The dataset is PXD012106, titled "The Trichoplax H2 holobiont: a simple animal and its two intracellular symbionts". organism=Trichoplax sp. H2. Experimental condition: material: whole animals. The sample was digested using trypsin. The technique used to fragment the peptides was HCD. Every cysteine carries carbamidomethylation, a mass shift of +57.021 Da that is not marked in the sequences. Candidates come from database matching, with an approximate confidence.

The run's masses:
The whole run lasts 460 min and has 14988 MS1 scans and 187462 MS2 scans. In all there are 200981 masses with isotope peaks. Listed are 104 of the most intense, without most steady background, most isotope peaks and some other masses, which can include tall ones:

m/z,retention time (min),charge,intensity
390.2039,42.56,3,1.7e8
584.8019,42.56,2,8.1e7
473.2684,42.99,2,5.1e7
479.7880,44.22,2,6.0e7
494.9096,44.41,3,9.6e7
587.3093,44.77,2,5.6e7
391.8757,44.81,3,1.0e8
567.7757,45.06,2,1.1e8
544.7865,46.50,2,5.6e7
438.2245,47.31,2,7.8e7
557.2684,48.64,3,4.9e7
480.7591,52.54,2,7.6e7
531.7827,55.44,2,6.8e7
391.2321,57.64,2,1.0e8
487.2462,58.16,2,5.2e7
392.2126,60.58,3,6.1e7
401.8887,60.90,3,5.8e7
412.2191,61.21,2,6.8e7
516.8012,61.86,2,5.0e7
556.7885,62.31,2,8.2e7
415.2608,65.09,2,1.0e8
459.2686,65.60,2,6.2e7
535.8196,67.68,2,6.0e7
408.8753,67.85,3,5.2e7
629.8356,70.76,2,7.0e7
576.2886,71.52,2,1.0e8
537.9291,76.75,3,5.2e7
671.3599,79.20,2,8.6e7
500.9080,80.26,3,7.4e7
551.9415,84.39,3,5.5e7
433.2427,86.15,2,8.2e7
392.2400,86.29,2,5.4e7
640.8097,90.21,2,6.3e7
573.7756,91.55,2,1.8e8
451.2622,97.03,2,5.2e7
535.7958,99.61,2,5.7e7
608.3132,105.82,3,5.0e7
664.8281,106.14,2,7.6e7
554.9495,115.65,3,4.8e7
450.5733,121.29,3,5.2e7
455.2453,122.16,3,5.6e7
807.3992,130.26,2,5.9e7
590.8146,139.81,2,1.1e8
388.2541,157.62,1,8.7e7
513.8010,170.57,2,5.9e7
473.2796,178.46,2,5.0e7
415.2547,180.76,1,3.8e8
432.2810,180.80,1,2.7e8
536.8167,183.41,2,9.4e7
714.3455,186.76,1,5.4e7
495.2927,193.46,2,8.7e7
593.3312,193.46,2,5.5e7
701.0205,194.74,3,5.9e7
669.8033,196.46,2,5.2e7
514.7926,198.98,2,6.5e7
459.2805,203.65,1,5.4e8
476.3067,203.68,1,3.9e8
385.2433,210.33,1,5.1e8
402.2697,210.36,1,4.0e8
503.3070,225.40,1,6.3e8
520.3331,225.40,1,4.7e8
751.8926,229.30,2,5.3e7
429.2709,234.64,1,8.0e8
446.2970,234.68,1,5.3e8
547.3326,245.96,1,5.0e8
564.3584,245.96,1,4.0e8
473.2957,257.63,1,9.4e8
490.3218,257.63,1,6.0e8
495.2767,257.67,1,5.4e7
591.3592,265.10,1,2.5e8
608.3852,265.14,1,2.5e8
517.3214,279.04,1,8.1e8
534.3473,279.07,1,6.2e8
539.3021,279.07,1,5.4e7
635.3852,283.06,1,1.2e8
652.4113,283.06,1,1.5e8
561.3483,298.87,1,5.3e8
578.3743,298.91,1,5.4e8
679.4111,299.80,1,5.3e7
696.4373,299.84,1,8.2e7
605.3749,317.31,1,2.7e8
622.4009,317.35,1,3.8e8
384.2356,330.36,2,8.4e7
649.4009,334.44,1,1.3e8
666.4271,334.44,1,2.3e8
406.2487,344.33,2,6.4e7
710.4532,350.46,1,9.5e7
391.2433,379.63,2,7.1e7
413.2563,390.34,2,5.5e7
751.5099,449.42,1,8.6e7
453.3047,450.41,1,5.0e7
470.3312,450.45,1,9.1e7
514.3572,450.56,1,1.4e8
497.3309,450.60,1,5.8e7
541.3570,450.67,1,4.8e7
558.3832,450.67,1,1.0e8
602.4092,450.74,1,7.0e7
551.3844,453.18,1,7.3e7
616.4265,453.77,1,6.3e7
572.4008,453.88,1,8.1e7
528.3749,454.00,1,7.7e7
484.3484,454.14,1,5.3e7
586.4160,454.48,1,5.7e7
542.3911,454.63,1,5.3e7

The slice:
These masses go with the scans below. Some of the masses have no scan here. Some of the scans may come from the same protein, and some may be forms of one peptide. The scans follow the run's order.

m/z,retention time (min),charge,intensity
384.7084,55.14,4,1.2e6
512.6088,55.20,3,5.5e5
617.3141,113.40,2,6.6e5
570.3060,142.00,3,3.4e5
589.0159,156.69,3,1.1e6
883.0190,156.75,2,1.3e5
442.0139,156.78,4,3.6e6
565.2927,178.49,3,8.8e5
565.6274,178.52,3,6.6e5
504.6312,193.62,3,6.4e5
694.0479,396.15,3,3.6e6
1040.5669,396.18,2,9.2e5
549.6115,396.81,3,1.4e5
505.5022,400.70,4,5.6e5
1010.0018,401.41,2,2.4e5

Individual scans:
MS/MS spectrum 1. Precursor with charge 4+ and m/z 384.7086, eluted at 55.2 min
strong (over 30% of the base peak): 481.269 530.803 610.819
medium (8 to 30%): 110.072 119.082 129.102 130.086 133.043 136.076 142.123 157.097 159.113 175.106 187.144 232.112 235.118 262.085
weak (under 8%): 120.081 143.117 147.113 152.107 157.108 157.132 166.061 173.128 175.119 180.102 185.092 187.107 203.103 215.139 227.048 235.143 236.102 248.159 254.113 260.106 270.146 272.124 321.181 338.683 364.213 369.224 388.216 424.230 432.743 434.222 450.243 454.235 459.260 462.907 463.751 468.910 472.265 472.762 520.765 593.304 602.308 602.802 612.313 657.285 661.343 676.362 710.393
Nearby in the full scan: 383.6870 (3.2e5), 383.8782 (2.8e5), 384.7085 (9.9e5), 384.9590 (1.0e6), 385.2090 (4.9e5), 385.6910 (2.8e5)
Top hit: ITTCVPHTTRPPR
Probability: 99%
Next best: none
Peaks accounted for: y1 (175.119), y3 (369.224), y6^2 (364.213), y7^2 (432.743), y8^2 (481.269), y8^3 (321.181), y9^2 (530.803), y10^2 (610.819), y11^2 (661.343), b2 (215.139), y1-H2O (157.108), y6-NH3 (710.393), y7-NH3^2 (424.230), y8-H2O^2 (472.265), y10-NH3^2 (602.308), a2 (187.144), int TT-CO (175.106), int TT-H2O (185.092), int TT (203.103), int CV-CO (232.112), int PH (235.118), int CV (260.106), int TC (262.085), immonium H (110.072), immonium C(cam) (133.043)

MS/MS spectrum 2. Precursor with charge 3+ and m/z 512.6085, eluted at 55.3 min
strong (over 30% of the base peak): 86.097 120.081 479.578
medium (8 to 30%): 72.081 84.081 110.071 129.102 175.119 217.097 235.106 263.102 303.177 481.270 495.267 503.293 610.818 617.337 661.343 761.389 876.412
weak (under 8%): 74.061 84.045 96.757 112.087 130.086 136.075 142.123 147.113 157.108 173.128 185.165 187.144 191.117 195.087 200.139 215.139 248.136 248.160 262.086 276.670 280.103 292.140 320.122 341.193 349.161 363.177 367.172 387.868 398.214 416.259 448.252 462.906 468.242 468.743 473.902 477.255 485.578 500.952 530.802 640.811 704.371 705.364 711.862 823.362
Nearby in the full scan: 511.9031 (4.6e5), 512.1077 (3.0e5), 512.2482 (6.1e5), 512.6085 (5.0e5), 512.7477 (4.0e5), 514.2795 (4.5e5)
The same neutral mass as scan 1, at another charge and at about the same time. Recurring here: scan 1's b2, y1, y8^2, y9^2, y10^2 and y11^2.
Top hit: ITTCVPHTTRPPR
Probability: 99%
Next best: none
Peaks accounted for: y1 (175.119), y8^2 (481.270), y9^2 (530.802), y10^2 (610.818), y11^2 (661.343), y12^2 (711.862), b2 (215.139), y1-H2O (157.108), a2 (187.144), immonium V (72.081), immonium T (74.061), immonium L/I (86.097), immonium H (110.071), immonium R-NH3 (112.087)

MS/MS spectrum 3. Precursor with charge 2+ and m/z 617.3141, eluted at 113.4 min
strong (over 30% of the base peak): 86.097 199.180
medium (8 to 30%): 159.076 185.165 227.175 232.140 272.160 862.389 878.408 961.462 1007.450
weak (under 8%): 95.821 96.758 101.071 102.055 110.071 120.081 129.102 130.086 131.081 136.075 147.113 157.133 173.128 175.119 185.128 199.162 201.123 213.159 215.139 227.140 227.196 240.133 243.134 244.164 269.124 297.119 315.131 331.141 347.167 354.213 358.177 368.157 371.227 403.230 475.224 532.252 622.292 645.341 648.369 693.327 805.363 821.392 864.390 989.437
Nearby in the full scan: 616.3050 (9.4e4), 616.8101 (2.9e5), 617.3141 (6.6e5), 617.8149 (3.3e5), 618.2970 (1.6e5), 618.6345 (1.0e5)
Top hit: IIEGGAAFQDGR
Probability: 99%
Next best: none
Peaks accounted for: y1 (175.119), y2 (232.140), y3 (347.167), y4 (475.224), y5 (622.292), y6 (693.327), y8 (821.392), y9 (878.408), y10 (1007.450), b2 (227.175), y10-H2O (989.437), a2 (199.180), int IE-CO (215.139), int IE (243.134), int EGGA (315.131), immonium L/I (86.097), immonium Q (101.071), immonium E (102.055), immonium F (120.081)

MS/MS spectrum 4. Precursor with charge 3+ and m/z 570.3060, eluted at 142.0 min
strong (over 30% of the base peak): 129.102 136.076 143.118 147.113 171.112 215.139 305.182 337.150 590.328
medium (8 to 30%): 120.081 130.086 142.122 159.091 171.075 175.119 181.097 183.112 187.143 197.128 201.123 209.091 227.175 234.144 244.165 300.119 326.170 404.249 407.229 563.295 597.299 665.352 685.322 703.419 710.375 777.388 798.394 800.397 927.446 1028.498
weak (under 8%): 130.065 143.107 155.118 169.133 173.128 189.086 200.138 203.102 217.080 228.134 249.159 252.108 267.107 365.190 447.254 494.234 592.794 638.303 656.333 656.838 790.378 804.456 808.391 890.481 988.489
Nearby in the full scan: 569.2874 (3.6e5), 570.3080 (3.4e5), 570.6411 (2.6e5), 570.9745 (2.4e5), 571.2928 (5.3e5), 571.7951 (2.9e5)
Top hit: AVINHESGPTIWVASK
Probability: 99%
Next best: none
Peaks accounted for: y1 (147.113), y2 (234.144), y3 (305.182), y4 (404.249), y5 (590.328), y6 (703.419), y7 (804.456), y12^2 (656.333), b2 (171.112), b8 (808.391), y1-H2O (129.102), y1-NH3 (130.086), b8-H2O (790.378), b10-H2O (988.489), a2 (143.118), int INH (365.190), int INHE (494.234), immonium W (159.091), y12^2+i (656.838)

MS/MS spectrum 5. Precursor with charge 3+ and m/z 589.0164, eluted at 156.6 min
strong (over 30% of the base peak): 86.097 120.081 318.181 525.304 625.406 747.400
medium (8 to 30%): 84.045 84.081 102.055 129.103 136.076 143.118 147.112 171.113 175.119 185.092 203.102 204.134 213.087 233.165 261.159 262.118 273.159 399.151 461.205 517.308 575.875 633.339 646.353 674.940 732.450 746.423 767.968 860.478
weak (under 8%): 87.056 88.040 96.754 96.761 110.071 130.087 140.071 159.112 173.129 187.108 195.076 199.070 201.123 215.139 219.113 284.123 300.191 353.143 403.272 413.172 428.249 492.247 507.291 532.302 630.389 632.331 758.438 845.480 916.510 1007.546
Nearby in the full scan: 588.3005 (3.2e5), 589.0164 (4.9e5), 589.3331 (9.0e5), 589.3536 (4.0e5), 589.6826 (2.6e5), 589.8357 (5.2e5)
Top hit: ETADVVSLVVVKPRPR
Probability: 90%
Next best: none
Peaks accounted for: y1 (175.119), y10^2 (575.875), y11^2 (625.406), y12^2 (674.940), y13^2 (732.450), y14^2 (767.968), b2-H2O (213.087), b3-H2O (284.123), b4-H2O (399.151), a1 (102.055), a2 (203.102), int VSL (300.191), immonium E-H2O (84.045), immonium K-NH3 (84.081), immonium L/I (86.097), immonium D (88.040)
Another precursor seems to contribute: VAFITGGGTGIGK/2 at m/z 589.33, with y1 (147.112), b2 (171.113), y2 (204.134), b3 (318.181), b7 (646.353), y9 (747.400), y10 (860.478), y11 (1007.546)

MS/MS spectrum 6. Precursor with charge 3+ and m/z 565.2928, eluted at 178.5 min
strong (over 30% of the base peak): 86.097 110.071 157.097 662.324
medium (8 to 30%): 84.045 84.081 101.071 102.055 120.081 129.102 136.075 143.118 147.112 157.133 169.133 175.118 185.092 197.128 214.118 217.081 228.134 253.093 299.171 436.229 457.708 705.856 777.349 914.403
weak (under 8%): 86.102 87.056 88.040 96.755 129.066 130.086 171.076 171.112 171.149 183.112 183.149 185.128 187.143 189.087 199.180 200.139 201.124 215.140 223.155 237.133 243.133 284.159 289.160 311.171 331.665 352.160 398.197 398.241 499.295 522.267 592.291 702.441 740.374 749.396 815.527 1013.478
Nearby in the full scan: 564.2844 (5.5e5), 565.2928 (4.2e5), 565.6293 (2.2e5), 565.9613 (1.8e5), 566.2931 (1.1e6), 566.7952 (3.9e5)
Top hit: SPVNLAVVHDPEGFGR
Probability: 99%
Next best: none
Peaks accounted for: y1 (175.118), y4 (436.229), y6 (662.324), y6^2 (331.665), y7 (777.349), y8 (914.403), y8^2 (457.708), y9 (1013.478), y11^2 (592.291), y13^2 (705.856), b2 (185.092), b3 (284.159), b4 (398.197), a2 (157.097), int AV-CO (143.118), int LA-CO (157.133), int PV-CO (169.133), int AV (171.112), int LA (185.128), int PV (197.128), int NL-CO (200.139), int VN (214.118), int NL (228.134), int VH (237.133), int HD (253.093), int NLA (299.171), int PVN (311.171), int VHD (352.160), int VNLA (398.241), immonium E-H2O (84.045), immonium L/I (86.097), immonium N (87.056), immonium D (88.040), immonium E (102.055), immonium H (110.071), immonium F (120.081)

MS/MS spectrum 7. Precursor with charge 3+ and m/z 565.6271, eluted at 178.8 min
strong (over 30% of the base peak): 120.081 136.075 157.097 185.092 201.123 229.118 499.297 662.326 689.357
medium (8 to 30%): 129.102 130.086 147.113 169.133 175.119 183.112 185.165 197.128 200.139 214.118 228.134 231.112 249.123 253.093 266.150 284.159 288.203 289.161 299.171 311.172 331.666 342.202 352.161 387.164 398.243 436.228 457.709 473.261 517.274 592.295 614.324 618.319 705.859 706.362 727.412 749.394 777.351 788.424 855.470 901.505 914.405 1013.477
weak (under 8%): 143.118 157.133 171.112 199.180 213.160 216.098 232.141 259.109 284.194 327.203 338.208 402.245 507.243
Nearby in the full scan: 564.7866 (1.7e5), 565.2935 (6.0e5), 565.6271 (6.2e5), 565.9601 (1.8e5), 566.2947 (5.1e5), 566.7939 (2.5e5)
Top hit: SPVNLAVVHDPEGFGR isolated at M+1
Probability: 99%
Next best: none
Peaks accounted for: y1 (175.119), y2 (232.141), y4 (436.228), y6 (662.326), y6^2 (331.666), y7 (777.351), y8 (914.405), y8^2 (457.709), y9 (1013.477), y9^2 (507.243), y11^2 (592.295), y13^2 (705.859), b2 (185.092), b3 (284.159), b3-H2O (266.150), a2 (157.097), int LAV (284.194), int NLA (299.171), int PVN (311.172), int VNL (327.203), int VHD (352.161), immonium F (120.081), y13^2+i (706.362)

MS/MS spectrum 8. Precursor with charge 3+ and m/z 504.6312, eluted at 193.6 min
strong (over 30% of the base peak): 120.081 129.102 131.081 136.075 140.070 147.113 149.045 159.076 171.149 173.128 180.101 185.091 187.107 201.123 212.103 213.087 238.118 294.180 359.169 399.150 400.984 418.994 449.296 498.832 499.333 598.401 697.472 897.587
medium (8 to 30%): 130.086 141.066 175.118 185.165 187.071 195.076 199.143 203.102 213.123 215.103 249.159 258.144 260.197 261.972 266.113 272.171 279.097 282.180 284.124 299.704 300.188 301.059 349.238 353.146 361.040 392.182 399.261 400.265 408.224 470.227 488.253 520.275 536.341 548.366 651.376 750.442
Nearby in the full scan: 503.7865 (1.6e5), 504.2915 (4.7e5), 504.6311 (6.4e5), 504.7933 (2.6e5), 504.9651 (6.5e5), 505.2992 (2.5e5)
Against scan 5, this peptide measures about 253.16 Da lighter. The peaks in common include that scan's y1. Shifted by that mass, divided by the ion's charge: that scan's y10^2 to 449.296 (y8^2 here), y11^2 to 498.832 (y9^2 here), y12^2 to 548.366 (y10^2 here).
Top hit: ETADVVSLVVVKPR
Probability: 99%
Next best: none
Peaks accounted for: y1 (175.118), y2 (272.171), y3 (400.265), y4 (499.333), y5 (598.401), y5^2 (299.704), y6 (697.472), y6^2 (349.238), y8 (897.587), y8^2 (449.296), y9^2 (498.832), y10^2 (548.366), b2-H2O (213.087), b3-H2O (284.124), b4-H2O (399.150), a2 (203.102), int VSL-H2O (282.180), int VSL (300.188), int VVSL (399.261)

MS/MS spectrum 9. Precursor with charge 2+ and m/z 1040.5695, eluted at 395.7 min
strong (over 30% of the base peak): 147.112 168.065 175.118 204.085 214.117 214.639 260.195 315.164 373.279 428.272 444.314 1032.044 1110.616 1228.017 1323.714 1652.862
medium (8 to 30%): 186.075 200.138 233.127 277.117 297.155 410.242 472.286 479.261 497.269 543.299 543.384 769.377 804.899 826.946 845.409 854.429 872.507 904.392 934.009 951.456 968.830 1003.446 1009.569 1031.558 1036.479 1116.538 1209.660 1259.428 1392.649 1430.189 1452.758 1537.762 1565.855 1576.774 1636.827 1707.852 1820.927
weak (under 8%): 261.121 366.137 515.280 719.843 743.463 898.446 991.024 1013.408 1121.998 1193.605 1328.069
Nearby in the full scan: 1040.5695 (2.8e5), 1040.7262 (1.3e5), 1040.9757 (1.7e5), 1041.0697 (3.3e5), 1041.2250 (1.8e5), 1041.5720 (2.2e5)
Top hit: VNTLSLENVTHEEAVAILK
Probability: 99%
Next best: none
Peaks accounted for: y1 (147.112), y2 (260.195), y3 (373.279), y4 (444.314), y5 (543.384), y7 (743.463), y8 (872.507), y9 (1009.569), y10 (1110.616), y11 (1209.660), y12 (1323.714), y13 (1452.758), y14 (1565.855), y15 (1652.862), y15^2 (826.946), y17^2 (934.009), y18^2 (991.024), b2 (214.117), b3 (315.164), b5 (515.280), b14 (1537.762), b14^2 (769.377), b15 (1636.827), b16 (1707.852), b16^2 (854.429), b17 (1820.927), b3-H2O (297.155), b4-H2O (410.242), b5-H2O (497.269), b16-H2O^2 (845.409), parent-H2O^2 (1031.558), parent-NH3^2 (1032.044)

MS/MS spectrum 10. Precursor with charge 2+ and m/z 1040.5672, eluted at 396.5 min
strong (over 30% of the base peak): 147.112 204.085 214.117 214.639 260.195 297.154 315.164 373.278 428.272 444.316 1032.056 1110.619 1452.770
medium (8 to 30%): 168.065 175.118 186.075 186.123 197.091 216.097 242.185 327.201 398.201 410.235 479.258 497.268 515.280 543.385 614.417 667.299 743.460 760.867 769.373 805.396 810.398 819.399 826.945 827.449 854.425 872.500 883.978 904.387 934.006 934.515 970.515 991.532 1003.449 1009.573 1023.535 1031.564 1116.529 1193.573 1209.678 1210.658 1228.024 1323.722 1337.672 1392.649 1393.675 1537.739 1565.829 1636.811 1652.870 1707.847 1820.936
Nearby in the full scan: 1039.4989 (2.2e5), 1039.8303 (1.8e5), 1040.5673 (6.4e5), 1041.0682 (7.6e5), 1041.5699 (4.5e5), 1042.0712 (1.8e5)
The same precursor as scan 9. The peaks in common include that scan's y10, y11, y12, y13, y14, y15, y15^2 and y17^2.
Top hit: VNTLSLENVTHEEAVAILK
Probability: 99%
Next best: none
Peaks accounted for: y1 (147.112), y2 (260.195), y3 (373.278), y4 (444.316), y5 (543.385), y6 (614.417), y7 (743.460), y8 (872.500), y9 (1009.573), y10 (1110.619), y11 (1209.678), y12 (1323.722), y13 (1452.770), y14 (1565.829), y15 (1652.870), y15^2 (826.945), y17^2 (934.006), b2 (214.117), b3 (315.164), b5 (515.280), b9 (970.515), b12 (1337.672), b14 (1537.739), b14^2 (769.373), b15 (1636.811), b16 (1707.847), b16^2 (854.425), b17 (1820.936), y2-H2O (242.185), b2-NH3 (197.091), b3-H2O (297.154), b4-H2O (410.235), b5-H2O (497.268), b14-NH3^2 (760.867), b15-NH3^2 (810.398), a2 (186.123), parent-H2O^2 (1031.564), parent-NH3^2 (1032.056), int NT (216.097), y15^2+i (827.449), y17^2+i (934.515)

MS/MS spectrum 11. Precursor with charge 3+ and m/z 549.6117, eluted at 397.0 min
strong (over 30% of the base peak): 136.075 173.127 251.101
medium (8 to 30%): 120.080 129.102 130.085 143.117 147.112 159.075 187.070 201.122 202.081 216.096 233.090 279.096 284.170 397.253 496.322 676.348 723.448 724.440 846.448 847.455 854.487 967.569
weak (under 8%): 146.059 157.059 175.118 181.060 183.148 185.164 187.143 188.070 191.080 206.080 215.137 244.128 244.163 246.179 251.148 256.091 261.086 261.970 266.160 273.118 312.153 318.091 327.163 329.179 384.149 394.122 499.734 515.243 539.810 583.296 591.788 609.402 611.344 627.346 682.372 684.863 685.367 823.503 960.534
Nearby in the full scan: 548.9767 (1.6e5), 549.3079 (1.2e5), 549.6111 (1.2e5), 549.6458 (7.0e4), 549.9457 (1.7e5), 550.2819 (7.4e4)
Top hit: DYDASQLMNIVLHK
Probability: 99%
Next best: none
Peaks accounted for: y1 (147.112), y2 (284.170), y3 (397.253), y4 (496.322), y5 (609.402), y6 (723.448), y7 (854.487), y8 (967.569), y11^2 (627.346), y12^2 (684.863), b2 (279.096), b3 (394.122), y1-H2O (129.102), y1-NH3 (130.085), y2-H2O (266.160), y9-NH3^2 (539.810), y12-NH3^2 (676.348), b2-H2O (261.086), a2 (251.101), int AS (159.075), int DA (187.070), int SQ (216.096), int LH (251.148), int SQL (329.179), immonium Y (136.075), y12^2+i (685.367)

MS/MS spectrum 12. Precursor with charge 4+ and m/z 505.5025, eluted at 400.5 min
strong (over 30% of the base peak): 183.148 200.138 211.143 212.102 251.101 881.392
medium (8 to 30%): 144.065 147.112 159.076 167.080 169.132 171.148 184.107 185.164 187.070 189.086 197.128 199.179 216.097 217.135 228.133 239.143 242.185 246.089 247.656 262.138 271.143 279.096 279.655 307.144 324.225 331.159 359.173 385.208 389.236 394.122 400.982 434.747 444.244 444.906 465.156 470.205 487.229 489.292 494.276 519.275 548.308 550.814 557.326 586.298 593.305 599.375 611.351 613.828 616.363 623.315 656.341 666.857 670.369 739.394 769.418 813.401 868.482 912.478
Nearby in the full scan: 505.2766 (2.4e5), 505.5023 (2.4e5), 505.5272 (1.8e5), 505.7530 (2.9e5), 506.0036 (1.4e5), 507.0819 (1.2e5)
Against scan 11, this peptide measures about 372.17 Da heavier. Shared peaks include that scan's b2, b3 and y1. Shifted by that mass: scan 11's y3 to 769.418 (y6 here), y4 to 868.482 (y7 here).
Top hit: DYDASQLMNIVLHKEDK
Probability: 99%
Next best: none
Peaks accounted for: y1 (147.112), y2 (262.138), y4 (519.275), y6 (769.418), y6^2 (385.208), y7 (868.482), y7^2 (434.747), y9^2 (548.308), y10^2 (613.828), y11^2 (670.369), b2 (279.096), b3 (394.122), b4 (465.156), a2 (251.101), int LMN (359.173), int QLMN (487.229)
Another precursor seems to contribute: SKDIIEPLLKPQWYCK/4 at m/z 505.28, with y2 (307.144), b3 (331.159), b4 (444.244), y3 (470.205), b5 (557.326), y6 (881.392)

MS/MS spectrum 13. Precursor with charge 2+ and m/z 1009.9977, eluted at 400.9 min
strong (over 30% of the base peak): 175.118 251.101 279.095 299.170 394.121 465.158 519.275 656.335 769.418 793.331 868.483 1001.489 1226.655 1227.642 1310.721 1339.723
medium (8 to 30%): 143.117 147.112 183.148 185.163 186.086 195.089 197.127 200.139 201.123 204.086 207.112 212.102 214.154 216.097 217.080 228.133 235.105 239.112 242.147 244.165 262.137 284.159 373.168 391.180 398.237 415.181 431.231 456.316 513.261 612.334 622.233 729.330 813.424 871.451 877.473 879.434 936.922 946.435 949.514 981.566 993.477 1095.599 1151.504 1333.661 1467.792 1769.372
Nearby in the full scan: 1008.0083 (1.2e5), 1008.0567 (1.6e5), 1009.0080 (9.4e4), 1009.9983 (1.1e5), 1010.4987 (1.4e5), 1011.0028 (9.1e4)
The same neutral mass as scan 12, in a different charge state and at about the same time. Recurring here: that scan's b2, b3, b4, y1, y2, y4, y6 and y7.
Top hit: DYDASQLMNIVLHKEDK
Probability: 99%
Next best: none
Peaks accounted for: y1 (147.112), y2 (262.137), y3 (391.180), y4 (519.275), y5 (656.335), y6 (769.418), y7 (868.483), y8 (981.566), y9 (1095.599), y10 (1226.655), y11 (1339.723), y12 (1467.792), y14^2 (813.424), b2 (279.095), b3 (394.121), b4 (465.158), b7 (793.331), b10 (1151.504), b15^2 (879.434), b16^2 (936.922), y3-H2O (373.168), a2 (251.101), parent-NH3^2 (1001.489), int NI-CO (200.139), int QL-CO (214.154), int SQ (216.097), int NI (228.133), int QL (242.147)

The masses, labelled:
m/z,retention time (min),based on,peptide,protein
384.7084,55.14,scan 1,ITTCVPHTTRPPR,Disks large-like protein 1 (A0ACD6BAH5)
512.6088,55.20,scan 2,ITTCVPHTTRPPR,Disks large-like protein 1 (A0ACD6BAH5)
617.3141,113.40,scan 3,IIEGGAAFQDGR,Disks large-like protein 1 (A0ACD6BAH5)
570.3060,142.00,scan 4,AVINHESGPTIWVASK,Disks large-like protein 1 (A0ACD6BAH5)
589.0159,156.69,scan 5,ETADVVSLVVVKPRPR,Disks large-like protein 1 (A0ACD6BAH5)
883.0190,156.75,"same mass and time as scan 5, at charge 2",ETADVVSLVVVKPRPR,Disks large-like protein 1 (A0ACD6BAH5)
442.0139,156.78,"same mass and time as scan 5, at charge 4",ETADVVSLVVVKPRPR,Disks large-like protein 1 (A0ACD6BAH5)
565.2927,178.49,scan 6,SPVNLAVVHDPEGFGR,Disks large-like protein 1 (A0ACD6BAH5)
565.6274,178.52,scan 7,SPVNLAVVHDPEGFGR isolated at M+1,Disks large-like protein 1 (A0ACD6BAH5)
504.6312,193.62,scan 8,ETADVVSLVVVKPR,Disks large-like protein 1 (A0ACD6BAH5)
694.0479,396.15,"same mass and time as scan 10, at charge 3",VNTLSLENVTHEEAVAILK,Disks large-like protein 1 (A0ACD6BAH5)
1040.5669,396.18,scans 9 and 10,VNTLSLENVTHEEAVAILK,Disks large-like protein 1 (A0ACD6BAH5)
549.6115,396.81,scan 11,DYDASQLMNIVLHK,Disks large-like protein 1 (A0ACD6BAH5)
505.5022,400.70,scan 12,DYDASQLMNIVLHKEDK,Disks large-like protein 1 (A0ACD6BAH5)
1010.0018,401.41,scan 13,DYDASQLMNIVLHKEDK,Disks large-like protein 1 (A0ACD6BAH5)

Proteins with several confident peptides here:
- Scans 1, 2, 3, 4, 5, 6, 7, 8, 9, 10, 11, 12 and 13: 9 peptides of Disks large-like protein 1 (TrispH2_000924, A0ACD6BAH5, Trichoplax sp.). These scans cover residues 248-264, 290-301, 311-345, 467-482, 686-698 and 833-848 of its 853 residues.